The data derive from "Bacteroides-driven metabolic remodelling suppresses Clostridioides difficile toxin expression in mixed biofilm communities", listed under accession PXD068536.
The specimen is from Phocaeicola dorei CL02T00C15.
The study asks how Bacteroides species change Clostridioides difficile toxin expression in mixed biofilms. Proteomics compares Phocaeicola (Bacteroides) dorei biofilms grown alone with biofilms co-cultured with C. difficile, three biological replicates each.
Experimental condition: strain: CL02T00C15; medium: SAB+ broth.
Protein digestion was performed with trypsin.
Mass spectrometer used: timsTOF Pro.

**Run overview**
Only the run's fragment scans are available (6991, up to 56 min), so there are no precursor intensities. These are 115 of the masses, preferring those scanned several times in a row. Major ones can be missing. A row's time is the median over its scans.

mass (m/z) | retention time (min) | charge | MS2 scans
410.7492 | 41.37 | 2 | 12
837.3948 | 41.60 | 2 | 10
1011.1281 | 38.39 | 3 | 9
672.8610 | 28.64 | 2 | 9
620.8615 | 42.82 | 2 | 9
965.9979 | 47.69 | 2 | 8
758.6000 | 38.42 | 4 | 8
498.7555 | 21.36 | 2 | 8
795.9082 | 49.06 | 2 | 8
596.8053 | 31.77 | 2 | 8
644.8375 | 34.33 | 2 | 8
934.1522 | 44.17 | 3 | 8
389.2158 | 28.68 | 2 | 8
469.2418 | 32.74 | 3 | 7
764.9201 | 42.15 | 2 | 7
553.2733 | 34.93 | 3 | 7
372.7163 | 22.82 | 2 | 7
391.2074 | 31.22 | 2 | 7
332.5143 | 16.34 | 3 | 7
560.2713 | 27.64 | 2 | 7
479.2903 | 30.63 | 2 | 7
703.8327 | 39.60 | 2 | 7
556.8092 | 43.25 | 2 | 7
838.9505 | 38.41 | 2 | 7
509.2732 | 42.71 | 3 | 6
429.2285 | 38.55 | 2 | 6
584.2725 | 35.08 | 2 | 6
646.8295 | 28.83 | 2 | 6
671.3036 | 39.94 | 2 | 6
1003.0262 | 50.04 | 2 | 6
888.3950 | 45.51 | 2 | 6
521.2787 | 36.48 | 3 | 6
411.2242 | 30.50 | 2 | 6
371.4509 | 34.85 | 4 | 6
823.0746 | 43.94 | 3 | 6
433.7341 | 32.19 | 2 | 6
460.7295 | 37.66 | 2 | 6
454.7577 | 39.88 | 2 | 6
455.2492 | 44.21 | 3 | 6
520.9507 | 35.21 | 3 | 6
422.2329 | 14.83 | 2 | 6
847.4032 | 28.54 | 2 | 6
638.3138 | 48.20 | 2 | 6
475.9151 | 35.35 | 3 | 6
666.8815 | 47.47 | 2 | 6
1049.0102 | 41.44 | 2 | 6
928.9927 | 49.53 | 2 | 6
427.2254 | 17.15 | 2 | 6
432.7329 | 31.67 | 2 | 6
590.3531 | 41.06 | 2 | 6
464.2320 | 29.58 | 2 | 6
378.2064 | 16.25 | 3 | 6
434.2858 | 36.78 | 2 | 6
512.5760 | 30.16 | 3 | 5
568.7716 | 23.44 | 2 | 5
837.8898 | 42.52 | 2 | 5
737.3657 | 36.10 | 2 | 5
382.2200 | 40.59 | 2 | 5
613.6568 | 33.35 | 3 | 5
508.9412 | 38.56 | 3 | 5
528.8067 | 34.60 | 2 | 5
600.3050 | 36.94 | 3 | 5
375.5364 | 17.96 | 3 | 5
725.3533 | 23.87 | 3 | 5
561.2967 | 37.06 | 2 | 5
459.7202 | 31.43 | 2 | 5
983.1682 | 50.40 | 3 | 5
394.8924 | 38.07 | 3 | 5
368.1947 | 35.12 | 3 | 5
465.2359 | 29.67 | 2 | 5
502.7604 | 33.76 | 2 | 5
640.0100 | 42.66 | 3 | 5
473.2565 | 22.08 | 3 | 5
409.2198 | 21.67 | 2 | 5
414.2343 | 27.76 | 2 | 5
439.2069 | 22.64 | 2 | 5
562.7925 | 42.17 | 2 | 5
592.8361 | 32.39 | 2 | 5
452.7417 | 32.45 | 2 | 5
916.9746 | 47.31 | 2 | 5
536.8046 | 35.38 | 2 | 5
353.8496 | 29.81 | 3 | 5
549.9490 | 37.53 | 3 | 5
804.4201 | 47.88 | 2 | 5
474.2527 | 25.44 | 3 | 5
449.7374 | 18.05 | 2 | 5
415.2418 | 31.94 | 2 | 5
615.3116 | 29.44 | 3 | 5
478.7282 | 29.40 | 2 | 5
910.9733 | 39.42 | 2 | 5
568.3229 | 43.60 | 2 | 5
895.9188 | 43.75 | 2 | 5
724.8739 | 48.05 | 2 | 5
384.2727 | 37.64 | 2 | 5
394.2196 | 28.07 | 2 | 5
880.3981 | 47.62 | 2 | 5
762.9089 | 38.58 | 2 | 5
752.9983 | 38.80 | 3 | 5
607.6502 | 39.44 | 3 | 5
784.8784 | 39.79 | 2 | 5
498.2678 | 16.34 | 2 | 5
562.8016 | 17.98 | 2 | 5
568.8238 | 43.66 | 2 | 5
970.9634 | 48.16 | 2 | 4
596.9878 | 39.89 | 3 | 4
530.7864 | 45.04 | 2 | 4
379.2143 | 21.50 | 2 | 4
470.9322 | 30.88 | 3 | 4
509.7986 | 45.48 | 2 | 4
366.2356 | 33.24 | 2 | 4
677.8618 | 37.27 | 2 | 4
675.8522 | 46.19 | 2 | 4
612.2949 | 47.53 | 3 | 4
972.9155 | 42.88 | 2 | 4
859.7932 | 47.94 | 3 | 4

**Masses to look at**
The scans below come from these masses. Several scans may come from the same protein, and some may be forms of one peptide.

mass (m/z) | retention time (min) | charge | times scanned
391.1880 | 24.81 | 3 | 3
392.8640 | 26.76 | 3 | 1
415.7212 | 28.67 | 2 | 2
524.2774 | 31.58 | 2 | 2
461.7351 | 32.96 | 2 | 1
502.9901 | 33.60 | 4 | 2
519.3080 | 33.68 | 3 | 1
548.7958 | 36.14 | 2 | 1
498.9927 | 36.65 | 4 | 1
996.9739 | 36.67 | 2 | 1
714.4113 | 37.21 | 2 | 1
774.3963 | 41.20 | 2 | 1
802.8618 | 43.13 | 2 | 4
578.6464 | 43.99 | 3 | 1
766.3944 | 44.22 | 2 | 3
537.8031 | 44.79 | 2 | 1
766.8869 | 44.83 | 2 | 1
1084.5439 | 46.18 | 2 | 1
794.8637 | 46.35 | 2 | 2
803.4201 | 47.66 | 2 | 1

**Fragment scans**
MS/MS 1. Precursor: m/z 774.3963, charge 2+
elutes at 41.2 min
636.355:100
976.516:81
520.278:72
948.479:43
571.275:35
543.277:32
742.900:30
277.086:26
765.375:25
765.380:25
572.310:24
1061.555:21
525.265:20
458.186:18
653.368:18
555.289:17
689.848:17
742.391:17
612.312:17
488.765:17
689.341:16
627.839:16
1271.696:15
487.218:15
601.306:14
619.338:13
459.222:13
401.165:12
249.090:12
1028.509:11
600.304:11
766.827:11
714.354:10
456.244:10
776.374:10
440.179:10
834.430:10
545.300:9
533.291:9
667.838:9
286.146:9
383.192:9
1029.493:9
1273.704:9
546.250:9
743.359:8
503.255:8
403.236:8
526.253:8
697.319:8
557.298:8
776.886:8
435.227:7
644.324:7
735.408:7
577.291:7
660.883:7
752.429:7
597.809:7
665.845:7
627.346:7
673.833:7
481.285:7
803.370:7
Marked peaks:
a2: 249.090
b2: 277.086
b4: 487.218
y4-NH3: 503.255
y4: 520.278
a5: 572.310
b5: 600.304
y5: 619.338
y11-H2O^2: 627.346
y11-NH3^2: 627.839
y11^2: 636.355
b6-NH3: 697.319
b6: 714.354
precursor-CH4SO^2: 742.391
precursor-CH4SO^2 isotope: 742.900
precursor-H2O^2: 765.380
y7: 834.430
y8: 948.479
b9: 1028.509
y9: 1061.555
y11: 1271.696
Possible identities:
- M(+15.99)EPIINSQVPEFK - firm, 99%
From: Alkyl hydroperoxide reductase C (ahpC, A0A076IYD0)

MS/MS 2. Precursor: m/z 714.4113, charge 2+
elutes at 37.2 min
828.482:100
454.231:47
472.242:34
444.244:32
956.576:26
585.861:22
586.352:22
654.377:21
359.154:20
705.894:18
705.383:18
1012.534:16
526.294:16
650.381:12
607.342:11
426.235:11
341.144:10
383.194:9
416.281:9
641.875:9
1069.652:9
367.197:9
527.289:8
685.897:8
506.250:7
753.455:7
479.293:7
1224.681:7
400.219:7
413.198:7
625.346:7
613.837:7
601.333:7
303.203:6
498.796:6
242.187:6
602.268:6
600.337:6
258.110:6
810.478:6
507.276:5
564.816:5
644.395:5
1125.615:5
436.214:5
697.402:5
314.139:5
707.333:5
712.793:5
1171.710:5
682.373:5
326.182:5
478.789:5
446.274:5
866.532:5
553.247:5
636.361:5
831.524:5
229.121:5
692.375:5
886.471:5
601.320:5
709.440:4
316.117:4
Marked peaks:
internal LK: 242.187
b3: 258.110
y3: 303.203
b4-H2O: 341.144
b4: 359.154
y4: 416.281
a5: 444.244
b5-H2O: 454.231
b5: 472.242
y9^2: 478.789
y11^2: 585.861
b6: 600.337
y12-NH3^2: 641.875
y6: 644.395
y12^2: 650.381
y13^2: 685.897
precursor-NH3^2: 705.894
y8-H2O: 810.478
y8: 828.482
y9: 956.576
b10: 1012.534
y10: 1069.652
b11: 1125.615
b12: 1224.681
Possible identities:
- GAETLKPSIDLVGK - firm, 99%
From: Alkyl hydroperoxide reductase C (ahpC, A0A076IYD0)

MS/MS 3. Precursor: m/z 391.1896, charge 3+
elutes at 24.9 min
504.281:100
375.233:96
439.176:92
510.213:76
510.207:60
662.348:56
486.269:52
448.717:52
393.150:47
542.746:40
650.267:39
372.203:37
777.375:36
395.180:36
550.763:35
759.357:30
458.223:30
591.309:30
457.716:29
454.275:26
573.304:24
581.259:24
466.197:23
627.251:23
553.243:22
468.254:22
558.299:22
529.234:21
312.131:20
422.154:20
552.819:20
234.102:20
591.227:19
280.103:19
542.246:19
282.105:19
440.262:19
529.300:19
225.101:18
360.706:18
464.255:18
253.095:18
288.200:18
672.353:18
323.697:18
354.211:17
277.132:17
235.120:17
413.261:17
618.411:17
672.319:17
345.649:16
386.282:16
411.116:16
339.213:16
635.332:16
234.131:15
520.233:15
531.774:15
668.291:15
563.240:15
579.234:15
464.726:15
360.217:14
Marked peaks:
internal HD: 253.095
y2: 288.200
y3: 375.233
b3: 395.180
internal WHD: 439.176
y8-H2O^2: 448.717
y8^2: 457.716
y4-H2O: 486.269
y4: 504.281
b4: 510.207
y9-NH3^2: 542.246
y9^2: 550.763
b5-H2O: 563.240
y5-H2O: 573.304
y5: 591.309
b6-H2O: 650.267
y6: 662.348
b6: 668.291
y7-H2O: 759.357
y7: 777.375
Possible identities:
- AWHDASESIR - firm, 99%
From: Alkyl hydroperoxide reductase C (ahpC, A0A076IYD0)

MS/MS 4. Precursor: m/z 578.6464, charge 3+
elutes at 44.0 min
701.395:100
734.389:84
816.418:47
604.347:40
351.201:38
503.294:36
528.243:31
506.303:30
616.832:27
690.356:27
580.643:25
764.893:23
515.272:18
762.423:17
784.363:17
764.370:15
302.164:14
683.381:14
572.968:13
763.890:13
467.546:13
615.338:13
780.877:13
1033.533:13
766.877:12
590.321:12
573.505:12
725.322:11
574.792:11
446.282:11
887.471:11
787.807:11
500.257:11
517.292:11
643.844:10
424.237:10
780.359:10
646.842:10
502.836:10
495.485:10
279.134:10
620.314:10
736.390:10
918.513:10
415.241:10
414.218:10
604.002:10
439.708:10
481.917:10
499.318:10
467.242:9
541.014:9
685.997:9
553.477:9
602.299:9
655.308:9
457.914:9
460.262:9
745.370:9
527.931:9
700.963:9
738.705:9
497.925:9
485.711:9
Marked peaks:
y7^2: 351.201
b7-H2O^2: 415.241
b7^2: 424.237
y5: 503.294
b4: 506.303
precursor-NH3^3: 572.968
y6: 604.347
y7-H2O: 683.381
y7: 701.395
b6: 734.389
y8: 816.418
y9: 887.471
b8: 918.513
b9: 1033.533
Possible identities:
- KITYPMLADPTGALSR - good, 90%
From: Alkyl hydroperoxide reductase C (ahpC, A0A076IYD0)

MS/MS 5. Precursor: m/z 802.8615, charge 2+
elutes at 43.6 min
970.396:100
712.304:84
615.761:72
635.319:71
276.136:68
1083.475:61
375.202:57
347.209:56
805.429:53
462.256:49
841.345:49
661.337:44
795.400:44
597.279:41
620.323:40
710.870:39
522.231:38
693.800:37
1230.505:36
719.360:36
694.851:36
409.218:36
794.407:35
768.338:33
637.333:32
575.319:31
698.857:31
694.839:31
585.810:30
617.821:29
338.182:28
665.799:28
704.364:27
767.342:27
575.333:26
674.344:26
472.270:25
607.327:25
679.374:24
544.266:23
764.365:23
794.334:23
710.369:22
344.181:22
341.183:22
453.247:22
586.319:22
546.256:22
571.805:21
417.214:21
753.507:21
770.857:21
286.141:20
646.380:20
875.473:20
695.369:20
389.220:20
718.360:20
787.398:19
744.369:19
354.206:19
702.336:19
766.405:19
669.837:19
Marked peaks:
b3: 276.136
y2: 338.182
a4: 347.209
b4: 375.202
y3: 409.218
internal GVM(+15.99)I: 417.214
b5: 522.231
y5: 597.279
a6: 607.327
y10^2: 615.761
b6: 635.319
y12^2: 693.800
y6: 712.304
b7: 764.365
y13^2: 767.342
precursor-CH4SO^2: 770.857
precursor-NH3^2: 794.334
y7: 841.345
y8: 970.396
y9: 1083.475
y10: 1230.505
Possible identities:
- AFGVM(+15.99)IEEDGMAYR - firm, 99%
From: Alkyl hydroperoxide reductase C (ahpC, A0A076IYD0)

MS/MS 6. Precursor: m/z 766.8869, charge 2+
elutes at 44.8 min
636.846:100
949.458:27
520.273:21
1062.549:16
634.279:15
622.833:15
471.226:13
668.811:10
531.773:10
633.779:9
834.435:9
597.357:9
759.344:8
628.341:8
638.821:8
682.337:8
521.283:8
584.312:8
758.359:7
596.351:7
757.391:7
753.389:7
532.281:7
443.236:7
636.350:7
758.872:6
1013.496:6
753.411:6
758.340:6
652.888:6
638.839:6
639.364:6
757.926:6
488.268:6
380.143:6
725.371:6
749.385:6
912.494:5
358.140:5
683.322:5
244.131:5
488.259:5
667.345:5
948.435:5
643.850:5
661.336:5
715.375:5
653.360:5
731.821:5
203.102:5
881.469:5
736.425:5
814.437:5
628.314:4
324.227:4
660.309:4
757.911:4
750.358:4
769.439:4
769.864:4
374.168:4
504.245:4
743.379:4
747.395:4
Relative to scan 1, the neutral mass is about 15.02 Da lighter. Recurring here: scan 1's y4 and y7. Moved by the same mass: scan 1's b9 to 1013.496.
Marked peaks:
internal PII: 324.227
b3: 358.140
internal PEF: 374.168
b4: 471.226
y4: 520.273
y9^2: 531.773
b5: 584.312
y11-NH3^2: 628.341
y11^2: 636.846
y6: 747.395
precursor-NH3^2: 758.359
y7: 834.435
y8: 949.458
b9: 1013.496
y9: 1062.549
Possible identities:
- MEPIIN(+0.98)SQVPEFK - firm, 98%
From: Alkyl hydroperoxide reductase C (ahpC, A0A076IYD0)

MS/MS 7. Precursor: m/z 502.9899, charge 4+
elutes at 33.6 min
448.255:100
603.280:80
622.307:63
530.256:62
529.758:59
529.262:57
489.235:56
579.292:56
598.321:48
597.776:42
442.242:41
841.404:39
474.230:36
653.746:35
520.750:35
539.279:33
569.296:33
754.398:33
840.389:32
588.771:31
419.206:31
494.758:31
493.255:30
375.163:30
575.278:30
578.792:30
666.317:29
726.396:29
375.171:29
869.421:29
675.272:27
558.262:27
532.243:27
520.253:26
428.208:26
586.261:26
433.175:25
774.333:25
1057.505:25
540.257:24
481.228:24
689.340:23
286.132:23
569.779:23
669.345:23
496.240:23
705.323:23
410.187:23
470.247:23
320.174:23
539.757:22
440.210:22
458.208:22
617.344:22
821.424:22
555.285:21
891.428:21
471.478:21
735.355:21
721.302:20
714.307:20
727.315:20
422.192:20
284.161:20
Marked peaks:
b4: 375.171
internal M(+15.99)GVE: 433.175
y9-H2O^2: 520.253
y9^2: 529.262
b6-CH4SO: 539.279
y10^2: 578.792
b6: 603.280
y11^2: 622.307
y6: 754.398
y7: 869.421
y9: 1057.505
Possible identities:
- AM(+15.99)GVEVYSVSTDSHFVHK - good, 90%
From: Alkyl hydroperoxide reductase C (ahpC, A0A076IYD0)

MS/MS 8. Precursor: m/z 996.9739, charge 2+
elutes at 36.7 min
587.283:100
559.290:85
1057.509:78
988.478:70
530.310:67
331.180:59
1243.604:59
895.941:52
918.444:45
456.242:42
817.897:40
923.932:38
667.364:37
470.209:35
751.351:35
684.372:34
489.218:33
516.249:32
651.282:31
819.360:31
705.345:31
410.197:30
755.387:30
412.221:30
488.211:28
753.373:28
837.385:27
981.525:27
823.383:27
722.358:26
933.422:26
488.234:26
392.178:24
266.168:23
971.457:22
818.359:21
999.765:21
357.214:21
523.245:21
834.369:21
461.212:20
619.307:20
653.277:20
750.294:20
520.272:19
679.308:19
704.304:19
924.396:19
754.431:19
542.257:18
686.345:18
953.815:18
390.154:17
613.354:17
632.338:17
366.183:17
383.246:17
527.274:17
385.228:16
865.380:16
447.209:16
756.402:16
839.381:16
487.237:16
Marked peaks:
y3: 383.246
b5-H2O: 470.209
b5: 488.211
y4: 530.310
a6: 559.290
b6: 587.283
y5: 667.364
y13^2: 753.373
y14^2: 817.897
b8-H2O: 819.360
b8: 837.385
y16^2: 895.941
b9-H2O: 918.444
b17^2: 923.932
precursor-NH3^2: 988.478
y9: 1057.509
y11: 1243.604
Possible identities:
- AMGVEVYSVSTDSHFVHK - firm, 99%
From: Alkyl hydroperoxide reductase C (ahpC, A0A076IYD0)

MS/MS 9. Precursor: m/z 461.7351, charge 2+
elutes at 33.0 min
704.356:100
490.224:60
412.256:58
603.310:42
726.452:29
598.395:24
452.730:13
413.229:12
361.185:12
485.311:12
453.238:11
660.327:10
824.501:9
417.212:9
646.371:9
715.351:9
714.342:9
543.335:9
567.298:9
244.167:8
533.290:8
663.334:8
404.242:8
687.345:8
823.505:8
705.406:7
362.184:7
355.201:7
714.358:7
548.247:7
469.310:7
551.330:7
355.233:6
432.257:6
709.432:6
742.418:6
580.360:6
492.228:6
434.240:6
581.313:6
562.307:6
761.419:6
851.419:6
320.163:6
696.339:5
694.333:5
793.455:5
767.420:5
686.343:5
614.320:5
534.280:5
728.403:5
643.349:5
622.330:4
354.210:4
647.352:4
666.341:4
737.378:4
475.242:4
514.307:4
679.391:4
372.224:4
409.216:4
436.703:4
Marked peaks:
b3: 320.163
y3: 361.185
y7-H2O^2: 417.212
precursor-H2O^2: 452.730
y4: 490.224
y5: 603.310
y6-H2O: 686.343
y6: 704.356
y7: 851.419
Possible identities:
- AFTLEADR - firm, 99%
From: DUF4251 domain-containing protein (CE91St7_29050, A0A076J704)

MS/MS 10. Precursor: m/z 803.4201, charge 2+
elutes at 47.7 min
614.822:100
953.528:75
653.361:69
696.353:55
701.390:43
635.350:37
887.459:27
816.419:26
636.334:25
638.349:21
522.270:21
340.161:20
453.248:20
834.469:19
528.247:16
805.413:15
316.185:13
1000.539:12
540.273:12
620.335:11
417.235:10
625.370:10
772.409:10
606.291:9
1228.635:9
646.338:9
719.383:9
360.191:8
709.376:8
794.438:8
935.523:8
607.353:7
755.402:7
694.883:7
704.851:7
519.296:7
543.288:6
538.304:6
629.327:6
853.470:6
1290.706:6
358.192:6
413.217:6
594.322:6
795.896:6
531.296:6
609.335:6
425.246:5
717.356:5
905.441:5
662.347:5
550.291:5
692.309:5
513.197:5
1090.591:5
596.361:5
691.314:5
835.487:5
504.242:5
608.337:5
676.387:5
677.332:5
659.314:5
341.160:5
Relative to scan 4, the neutral mass is about 128.09 Da lighter. Shared peaks include scan 4's y7, y8 and y9. Shifted by that mass: scan 4's b6 to 606.291 (b5 here), b9 to 905.441 (b8 here).
Marked peaks:
b3-H2O: 360.191
internal PMLAD: 528.247
b5: 606.291
y12^2: 614.822
y13^2: 696.353
y7: 701.390
b6: 719.383
b7-H2O: 772.409
y8: 816.419
y9: 887.459
b8: 905.441
y10: 1000.539
y12: 1228.635
Possible identities:
- ITYPMLADPTGALSR - good, 90%
From: Alkyl hydroperoxide reductase C (ahpC, A0A076IYD0)

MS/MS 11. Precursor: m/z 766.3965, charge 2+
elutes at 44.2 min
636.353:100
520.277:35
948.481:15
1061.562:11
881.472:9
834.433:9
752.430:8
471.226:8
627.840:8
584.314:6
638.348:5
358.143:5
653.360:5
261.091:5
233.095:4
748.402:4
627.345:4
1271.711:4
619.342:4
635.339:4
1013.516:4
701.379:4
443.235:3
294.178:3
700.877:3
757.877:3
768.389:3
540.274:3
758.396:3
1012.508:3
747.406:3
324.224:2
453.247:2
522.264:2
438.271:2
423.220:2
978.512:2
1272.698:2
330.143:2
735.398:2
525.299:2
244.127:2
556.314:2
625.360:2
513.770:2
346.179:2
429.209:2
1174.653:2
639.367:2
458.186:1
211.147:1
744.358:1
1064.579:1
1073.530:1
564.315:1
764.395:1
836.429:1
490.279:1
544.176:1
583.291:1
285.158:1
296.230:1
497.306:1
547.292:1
Compared with scan 6, the neutral mass is about 0.98 Da lighter. The peaks in common include that scan's b3, b4, b5, y4, y6 and y7. Moved by the same mass, divided by the ion's charge: scan 6's b9 to 1012.508, y8 to 948.481, y9 to 1061.562, y11^2 to 636.353.
Marked peaks:
a2: 233.095
b2: 261.091
y2: 294.178
a3: 330.143
b3: 358.143
y3: 423.220
internal NSQV: 429.209
internal PIIN: 438.271
a4: 443.235
b4: 471.226
y4: 520.277
a5: 556.314
b5: 584.314
y5: 619.342
y11-H2O^2: 627.345
y11-NH3^2: 627.840
y11^2: 636.353
internal PIINSQ: 653.360
y12^2: 700.877
y12^2 isotope: 701.379
y6: 747.406
precursor-NH3^2: 757.877
y7: 834.433
y8: 948.481
b9: 1012.508
y9: 1061.562
y10: 1174.653
y11: 1271.711
Possible identities:
- MEPIINSQVPEFK - firm, 99%
From: Alkyl hydroperoxide reductase C (ahpC, A0A076IYD0)

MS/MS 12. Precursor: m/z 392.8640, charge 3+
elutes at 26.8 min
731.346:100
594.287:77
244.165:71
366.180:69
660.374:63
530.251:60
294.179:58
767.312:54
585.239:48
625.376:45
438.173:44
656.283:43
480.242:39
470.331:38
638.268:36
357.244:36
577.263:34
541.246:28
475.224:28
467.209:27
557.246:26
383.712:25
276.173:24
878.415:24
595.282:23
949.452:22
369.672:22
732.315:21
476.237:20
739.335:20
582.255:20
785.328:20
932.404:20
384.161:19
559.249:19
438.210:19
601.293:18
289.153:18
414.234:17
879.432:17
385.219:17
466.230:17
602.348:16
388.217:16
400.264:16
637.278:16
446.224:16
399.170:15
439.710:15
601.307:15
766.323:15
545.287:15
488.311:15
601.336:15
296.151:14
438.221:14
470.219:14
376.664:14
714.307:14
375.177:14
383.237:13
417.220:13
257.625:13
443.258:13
Marked peaks:
y2-H2O: 276.173
y2: 294.179
y6^2: 366.180
internal HNGE: 438.173
y7^2: 439.710
y8-H2O^2: 466.230
y8^2: 475.224
y4: 480.242
y9-H2O^2: 530.251
y5-NH3: 577.263
y5: 594.287
y6: 731.346
y7: 878.415
y8: 949.452
Possible identities:
- VQAFHNGEFK - firm, 99%
From: Alkyl hydroperoxide reductase C (ahpC, A0A076IYD0)

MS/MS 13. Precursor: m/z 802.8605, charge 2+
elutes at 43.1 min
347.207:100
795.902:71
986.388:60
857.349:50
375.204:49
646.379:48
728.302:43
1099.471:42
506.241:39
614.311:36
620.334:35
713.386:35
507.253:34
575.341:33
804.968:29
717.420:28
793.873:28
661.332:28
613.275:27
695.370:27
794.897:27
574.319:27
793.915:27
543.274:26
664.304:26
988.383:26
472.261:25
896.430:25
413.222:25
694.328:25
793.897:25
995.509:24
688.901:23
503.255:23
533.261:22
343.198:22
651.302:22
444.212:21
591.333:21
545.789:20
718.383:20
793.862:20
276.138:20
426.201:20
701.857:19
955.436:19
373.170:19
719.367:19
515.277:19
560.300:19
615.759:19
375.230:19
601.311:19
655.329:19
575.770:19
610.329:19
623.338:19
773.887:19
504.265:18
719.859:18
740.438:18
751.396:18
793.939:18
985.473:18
Marked peaks:
a4: 347.207
b4: 375.204
b5: 506.241
b6-H2O: 601.311
y5: 613.275
y10^2: 615.759
y6-CH4SO: 664.304
y6: 728.302
y7: 857.349
y8: 986.388
y9: 1099.471
Possible identities:
- AFGVMIEEDGM(+15.99)AYR - firm, 99%
From: Alkyl hydroperoxide reductase C (ahpC, A0A076IYD0)

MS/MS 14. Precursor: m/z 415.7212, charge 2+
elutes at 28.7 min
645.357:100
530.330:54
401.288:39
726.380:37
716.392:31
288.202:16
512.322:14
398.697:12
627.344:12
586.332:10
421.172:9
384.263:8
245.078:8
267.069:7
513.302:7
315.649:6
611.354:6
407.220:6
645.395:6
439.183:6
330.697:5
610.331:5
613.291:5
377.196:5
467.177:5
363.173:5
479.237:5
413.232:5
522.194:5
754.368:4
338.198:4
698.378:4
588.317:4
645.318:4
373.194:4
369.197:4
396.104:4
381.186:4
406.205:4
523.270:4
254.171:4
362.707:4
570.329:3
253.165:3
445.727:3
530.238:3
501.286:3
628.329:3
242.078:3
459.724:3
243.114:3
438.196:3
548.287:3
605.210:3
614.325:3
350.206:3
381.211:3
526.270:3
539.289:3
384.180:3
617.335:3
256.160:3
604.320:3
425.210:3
Marked peaks:
internal DE: 245.078
y2: 288.202
y3-NH3: 384.263
y3: 401.288
y4-H2O: 512.322
y4-NH3: 513.302
y4: 530.330
y5-H2O: 627.344
y5-NH3: 628.329
y5: 645.357
y6-H2O: 698.378
y6: 716.392
Possible identities:
- NADELLR - firm, 98%
From: Alkyl hydroperoxide reductase C (ahpC, A0A076IYD0)

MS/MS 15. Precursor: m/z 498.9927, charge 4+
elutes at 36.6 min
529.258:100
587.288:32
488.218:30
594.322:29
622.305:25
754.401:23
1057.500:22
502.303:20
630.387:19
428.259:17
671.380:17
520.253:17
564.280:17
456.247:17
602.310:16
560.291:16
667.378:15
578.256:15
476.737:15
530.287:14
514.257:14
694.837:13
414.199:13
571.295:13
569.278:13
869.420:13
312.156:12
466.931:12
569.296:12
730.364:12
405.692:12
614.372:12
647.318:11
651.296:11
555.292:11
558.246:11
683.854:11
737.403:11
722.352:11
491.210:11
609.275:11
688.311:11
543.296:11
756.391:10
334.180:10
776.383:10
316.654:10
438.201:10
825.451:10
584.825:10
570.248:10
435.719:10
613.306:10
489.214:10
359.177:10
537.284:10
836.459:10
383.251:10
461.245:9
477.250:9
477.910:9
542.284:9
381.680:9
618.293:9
The same neutral mass as scan 8, in a different charge state and at about the same time. Shared peaks include scan 8's b5, b6, y5 and y9.
Marked peaks:
b4: 359.177
y8-H2O^2: 476.737
b5: 488.218
y9-H2O^2: 520.253
y9^2: 529.258
b6-H2O: 569.278
b6: 587.288
y11-H2O^2: 613.306
y11^2: 622.305
y5: 667.378
y12-H2O^2: 694.837
y6: 754.401
y7: 869.420
y9: 1057.500
Possible identities:
- AMGVEVYSVSTDSHFVHK - good, 90%
From: Alkyl hydroperoxide reductase C (ahpC, A0A076IYD0)

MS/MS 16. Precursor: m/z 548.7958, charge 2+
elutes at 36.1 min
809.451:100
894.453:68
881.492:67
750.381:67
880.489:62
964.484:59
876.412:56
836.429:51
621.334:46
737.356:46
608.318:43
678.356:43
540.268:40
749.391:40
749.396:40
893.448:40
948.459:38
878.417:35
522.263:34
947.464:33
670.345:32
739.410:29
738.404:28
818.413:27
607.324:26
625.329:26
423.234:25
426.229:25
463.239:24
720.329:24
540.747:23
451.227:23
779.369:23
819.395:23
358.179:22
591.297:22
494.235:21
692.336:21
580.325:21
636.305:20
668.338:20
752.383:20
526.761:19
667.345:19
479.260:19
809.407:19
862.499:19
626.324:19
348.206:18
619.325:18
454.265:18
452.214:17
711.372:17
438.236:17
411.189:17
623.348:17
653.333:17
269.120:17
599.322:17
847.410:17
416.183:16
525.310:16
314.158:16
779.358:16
Marked peaks:
internal ALHE: 451.227
internal LHEV: 479.260
b6-NH3: 591.297
y6-H2O: 607.324
b6: 608.318
y6: 625.329
b7-NH3: 720.329
b7: 737.356
y8: 809.451
b8-H2O: 818.413
b8-NH3: 819.395
b8: 836.429
b9-NH3: 876.412
y9: 880.489
y9 isotope: 881.492
b9: 893.448
b9 isotope: 894.453
b10-NH3: 947.464
b10-NH3 isotope: 948.459
b10: 964.484
Possible identities:
- TNAALHEVGAL at M+1 - good, 90%
From: Malate dehydrogenase (mdh, A0A076IW52)

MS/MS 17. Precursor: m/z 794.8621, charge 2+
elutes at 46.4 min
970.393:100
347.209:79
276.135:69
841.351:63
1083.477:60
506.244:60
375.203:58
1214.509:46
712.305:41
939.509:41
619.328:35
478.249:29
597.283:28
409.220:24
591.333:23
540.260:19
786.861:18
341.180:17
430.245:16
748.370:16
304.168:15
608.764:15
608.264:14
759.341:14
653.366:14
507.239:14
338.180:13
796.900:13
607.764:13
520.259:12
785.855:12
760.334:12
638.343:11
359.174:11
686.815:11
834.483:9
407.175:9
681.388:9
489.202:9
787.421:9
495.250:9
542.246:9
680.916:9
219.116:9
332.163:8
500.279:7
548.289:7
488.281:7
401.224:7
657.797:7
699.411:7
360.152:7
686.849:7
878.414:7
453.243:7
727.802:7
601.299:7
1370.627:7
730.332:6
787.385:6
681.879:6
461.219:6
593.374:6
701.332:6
Relative to scan 13, this peptide measures about 16.00 Da lighter. Shared peaks include that scan's b4 and b5. Shifted by that mass: scan 13's y5 to 597.283, y6 to 712.305, y7 to 841.351, y8 to 970.393, y9 to 1083.477.
Marked peaks:
b2: 219.116
b3: 276.135
internal FGV: 304.168
y2: 338.180
a4: 347.209
b4: 375.203
internal GVMI: 401.224
y3: 409.220
a5: 478.249
b5: 506.244
y4: 540.260
y9^2: 542.246
a6: 591.333
y5: 597.283
y10^2: 607.764
y10^2 isotope: 608.264
y10^2 2nd isotope: 608.764
b6: 619.328
y6: 712.305
b7: 748.370
y13^2: 759.341
precursor-H2O^2: 785.855
y7: 841.351
y8: 970.393
y9: 1083.477
y10: 1214.509
Possible identities:
- AFGVMIEEDGMAYR - firm, 99%
From: Alkyl hydroperoxide reductase C (ahpC, A0A076IYD0)

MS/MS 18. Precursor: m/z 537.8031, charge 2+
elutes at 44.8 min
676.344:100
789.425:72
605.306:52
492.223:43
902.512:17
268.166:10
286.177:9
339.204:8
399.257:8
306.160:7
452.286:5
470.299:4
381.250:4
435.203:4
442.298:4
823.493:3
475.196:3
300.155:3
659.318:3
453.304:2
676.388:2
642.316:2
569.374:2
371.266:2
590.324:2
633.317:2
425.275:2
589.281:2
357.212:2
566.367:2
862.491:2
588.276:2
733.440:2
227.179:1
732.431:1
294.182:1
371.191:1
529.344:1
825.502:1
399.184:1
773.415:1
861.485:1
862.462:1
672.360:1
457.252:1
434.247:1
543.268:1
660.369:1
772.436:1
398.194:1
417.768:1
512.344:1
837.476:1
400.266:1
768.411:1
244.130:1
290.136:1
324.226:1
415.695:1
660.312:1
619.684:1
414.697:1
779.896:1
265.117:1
Marked peaks:
b3-H2O: 268.166
b3: 286.177
internal LGE: 300.155
y2: 306.160
internal ALGE: 371.191
a4: 371.266
b4-H2O: 381.250
b4: 399.257
y3: 435.203
b5-H2O: 452.286
b5: 470.299
y4-NH3: 475.196
y4: 492.223
y5-NH3: 588.276
y5: 605.306
y6-NH3: 659.318
y6: 676.344
y7: 789.425
y8: 902.512
Possible identities:
- ATILALGEMR - firm, 99%
From: Small ribosomal subunit protein uS5 (rpsE, A0A413GVP8)

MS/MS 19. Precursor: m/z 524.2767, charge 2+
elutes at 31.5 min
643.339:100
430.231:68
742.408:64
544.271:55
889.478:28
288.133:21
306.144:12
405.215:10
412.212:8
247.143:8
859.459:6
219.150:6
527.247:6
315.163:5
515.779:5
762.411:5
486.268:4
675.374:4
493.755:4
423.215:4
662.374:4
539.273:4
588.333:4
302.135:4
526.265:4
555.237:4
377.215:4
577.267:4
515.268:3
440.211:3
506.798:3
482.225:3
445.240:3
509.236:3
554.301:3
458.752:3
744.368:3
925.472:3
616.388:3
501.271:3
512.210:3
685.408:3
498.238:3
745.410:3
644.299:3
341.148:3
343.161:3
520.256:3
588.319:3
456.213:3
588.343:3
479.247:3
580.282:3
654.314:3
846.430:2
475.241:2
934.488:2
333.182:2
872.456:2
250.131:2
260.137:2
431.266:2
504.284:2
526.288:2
Marked peaks:
internal FV-CO: 219.150
internal FV: 247.143
b3-H2O: 288.133
b3: 306.144
y3-H2O: 315.163
y3: 333.182
internal NPE: 341.148
a4: 377.215
b4: 405.215
y4-H2O: 412.212
y4: 430.231
internal VNPE: 440.211
y8^2: 445.240
b5-H2O: 486.268
b5: 504.284
precursor-H2O^2: 515.268
y5-H2O: 526.265
y5-NH3: 527.247
y5: 544.271
y6: 643.339
y7: 742.408
y8-NH3: 872.456
y8: 889.478
Possible identities:
- GTFVVNPEGK - firm, 99%
From: Alkyl hydroperoxide reductase C (ahpC, A0A076IYD0)
Further peaks fit a co-eluting peptide: GMPSSSVLGGR [z=2] - y6 588.343, y7 675.374, y8 762.411, y9 859.459

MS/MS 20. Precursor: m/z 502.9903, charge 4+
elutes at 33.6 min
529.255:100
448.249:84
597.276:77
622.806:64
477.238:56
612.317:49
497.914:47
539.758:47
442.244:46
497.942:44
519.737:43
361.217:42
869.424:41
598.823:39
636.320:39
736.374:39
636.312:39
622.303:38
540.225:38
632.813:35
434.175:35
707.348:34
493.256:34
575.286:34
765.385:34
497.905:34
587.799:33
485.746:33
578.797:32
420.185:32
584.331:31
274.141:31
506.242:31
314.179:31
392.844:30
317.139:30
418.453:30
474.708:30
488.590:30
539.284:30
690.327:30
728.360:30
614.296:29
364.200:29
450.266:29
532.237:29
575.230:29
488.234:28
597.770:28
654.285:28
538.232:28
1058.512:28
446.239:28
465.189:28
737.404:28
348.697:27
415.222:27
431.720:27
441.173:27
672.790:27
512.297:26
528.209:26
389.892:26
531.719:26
Same precursor as scan 7 and at about the same time. The peaks in common include scan 7's y7, y9^2, y10^2 and y11^2.
Marked peaks:
y8^2: 485.746
y4-H2O: 512.297
y9^2: 529.255
b6-CH4SO: 539.284
y10^2: 578.797
y11^2: 622.303
y7: 869.424
Possible identities:
- AM(+15.99)GVEVYSVSTDSHFVHK - good, 90%
From: Alkyl hydroperoxide reductase C (ahpC, A0A076IYD0)

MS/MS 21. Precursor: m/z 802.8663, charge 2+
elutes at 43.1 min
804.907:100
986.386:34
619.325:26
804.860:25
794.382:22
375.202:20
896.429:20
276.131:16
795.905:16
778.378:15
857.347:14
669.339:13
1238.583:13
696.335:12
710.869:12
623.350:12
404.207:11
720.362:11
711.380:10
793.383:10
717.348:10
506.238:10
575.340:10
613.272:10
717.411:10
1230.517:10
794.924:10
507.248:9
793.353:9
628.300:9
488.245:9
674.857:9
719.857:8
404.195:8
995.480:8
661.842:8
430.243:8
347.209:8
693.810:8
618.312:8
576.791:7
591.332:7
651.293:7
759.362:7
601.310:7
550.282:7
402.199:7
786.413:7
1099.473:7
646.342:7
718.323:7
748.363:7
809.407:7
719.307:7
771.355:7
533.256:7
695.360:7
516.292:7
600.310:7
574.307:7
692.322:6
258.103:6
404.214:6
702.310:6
The same precursor as scan 5 and at about the same time. A modification may sit on another residue here, which would move the fragments between the two sites. The peaks in common include scan 5's b3, b4, y10 and y12^2.
Marked peaks:
b3: 276.131
a4: 347.209
b4: 375.202
b5: 506.238
a6: 591.332
b6-H2O: 601.310
y5: 613.272
b6: 619.325
y12^2: 693.810
b7: 748.363
y7: 857.347
y8: 986.386
y9: 1099.473
y10: 1230.517
Possible identities:
- AFGVMIEEDGM(+15.99)AYR - good, 90%
From: Alkyl hydroperoxide reductase C (ahpC, A0A076IYD0)

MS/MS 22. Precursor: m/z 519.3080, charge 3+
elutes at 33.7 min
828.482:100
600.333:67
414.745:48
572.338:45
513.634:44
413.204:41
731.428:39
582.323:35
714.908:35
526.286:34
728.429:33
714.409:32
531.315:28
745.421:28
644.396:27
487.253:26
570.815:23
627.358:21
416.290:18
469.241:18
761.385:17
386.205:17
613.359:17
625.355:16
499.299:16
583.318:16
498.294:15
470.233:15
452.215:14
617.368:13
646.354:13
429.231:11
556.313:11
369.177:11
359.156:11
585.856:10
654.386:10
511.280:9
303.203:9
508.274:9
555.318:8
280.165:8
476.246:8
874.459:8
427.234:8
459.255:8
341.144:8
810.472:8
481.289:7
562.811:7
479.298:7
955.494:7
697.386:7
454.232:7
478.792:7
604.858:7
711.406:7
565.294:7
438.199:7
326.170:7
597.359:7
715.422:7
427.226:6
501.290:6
Compared with scan 2, this peptide measures about 128.09 Da heavier. Recurring here: scan 2's y3, y4, y6, y8, y9^2 and y11^2. Moved by the same mass: that scan's b3 to 386.205 (b4 here), b4 to 487.253 (b5 here), b5 to 600.333 (b6 here), b6 to 728.429 (b7 here).
Marked peaks:
y3: 303.203
internal GAET: 359.156
b4-NH3: 369.177
b4: 386.205
internal PSID: 413.204
y8^2: 414.745
y4: 416.290
a5: 459.255
b5-H2O: 469.241
y9^2: 478.792
y9^2 isotope: 479.298
b5: 487.253
precursor-NH3^3: 513.634
internal PSIDL: 526.286
y5: 531.315
b11^2: 570.815
a6: 572.338
b6-H2O: 582.323
y11^2: 585.856
b6: 600.333
internal PSIDLV: 625.355
b12^2: 627.358
y6: 644.396
b7-NH3: 711.406
y14^2: 714.409
y14^2 isotope: 714.908
b7: 728.429
y7: 731.428
y8-H2O: 810.472
y8: 828.482
Possible identities:
- KGAETLKPSIDLVGK - firm, 99%
From: Alkyl hydroperoxide reductase C (ahpC, A0A076IYD0)

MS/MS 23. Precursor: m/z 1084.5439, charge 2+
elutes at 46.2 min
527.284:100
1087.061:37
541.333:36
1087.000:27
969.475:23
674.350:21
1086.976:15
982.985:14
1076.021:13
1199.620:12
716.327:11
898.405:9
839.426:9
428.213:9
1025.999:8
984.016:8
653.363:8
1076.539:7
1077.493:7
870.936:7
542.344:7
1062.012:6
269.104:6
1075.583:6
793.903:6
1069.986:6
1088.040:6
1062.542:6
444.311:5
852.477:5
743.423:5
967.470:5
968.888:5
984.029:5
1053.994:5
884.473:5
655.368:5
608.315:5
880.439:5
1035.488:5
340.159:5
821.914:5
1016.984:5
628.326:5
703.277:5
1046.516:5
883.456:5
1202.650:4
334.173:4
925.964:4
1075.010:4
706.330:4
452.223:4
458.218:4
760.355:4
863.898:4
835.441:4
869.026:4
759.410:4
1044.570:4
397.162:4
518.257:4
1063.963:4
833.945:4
Marked peaks: -
Possible identities: unassigned

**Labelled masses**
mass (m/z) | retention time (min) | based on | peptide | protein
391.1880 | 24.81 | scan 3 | AWHDASESIR | ahpC
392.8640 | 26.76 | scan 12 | VQAFHNGEFK | ahpC
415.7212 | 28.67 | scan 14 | NADELLR | ahpC
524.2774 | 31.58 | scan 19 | GTFVVNPEGK | ahpC
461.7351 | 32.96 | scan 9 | AFTLEADR | DUF4251 domain-containing protein (A0A076J704)
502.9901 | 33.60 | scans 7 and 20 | AM(+15.99)GVEVYSVSTDSHFVHK | ahpC
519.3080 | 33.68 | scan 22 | KGAETLKPSIDLVGK | ahpC
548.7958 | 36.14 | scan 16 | TNAALHEVGAL at M+1 | mdh
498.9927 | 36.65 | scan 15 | AMGVEVYSVSTDSHFVHK | ahpC
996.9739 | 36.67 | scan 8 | AMGVEVYSVSTDSHFVHK | ahpC
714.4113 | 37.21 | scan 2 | GAETLKPSIDLVGK | ahpC
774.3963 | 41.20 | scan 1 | M(+15.99)EPIINSQVPEFK | ahpC
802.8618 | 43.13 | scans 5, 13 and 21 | AFGVM(+15.99)IEEDGMAYR | ahpC
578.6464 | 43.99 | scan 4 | KITYPMLADPTGALSR | ahpC
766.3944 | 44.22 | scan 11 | MEPIINSQVPEFK | ahpC
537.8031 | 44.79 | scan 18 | ATILALGEMR | rpsE
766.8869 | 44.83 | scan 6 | MEPIIN(+0.98)SQVPEFK | ahpC
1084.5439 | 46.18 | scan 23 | unknown | -
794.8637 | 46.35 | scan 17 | AFGVMIEEDGMAYR | ahpC
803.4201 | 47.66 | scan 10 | ITYPMLADPTGALSR | ahpC

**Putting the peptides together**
- Scans 1, 2, 3, 4, 5, 6, 7, 8, 10, 11, 12, 13, 14, 15, 17, 19, 20, 21 and 22: 11 peptides of Alkyl hydroperoxide reductase C (ahpC, A0A076IYD0). These scans cover residues 1-23, 64-131, 145-151 and 173-187 of its 188 residues.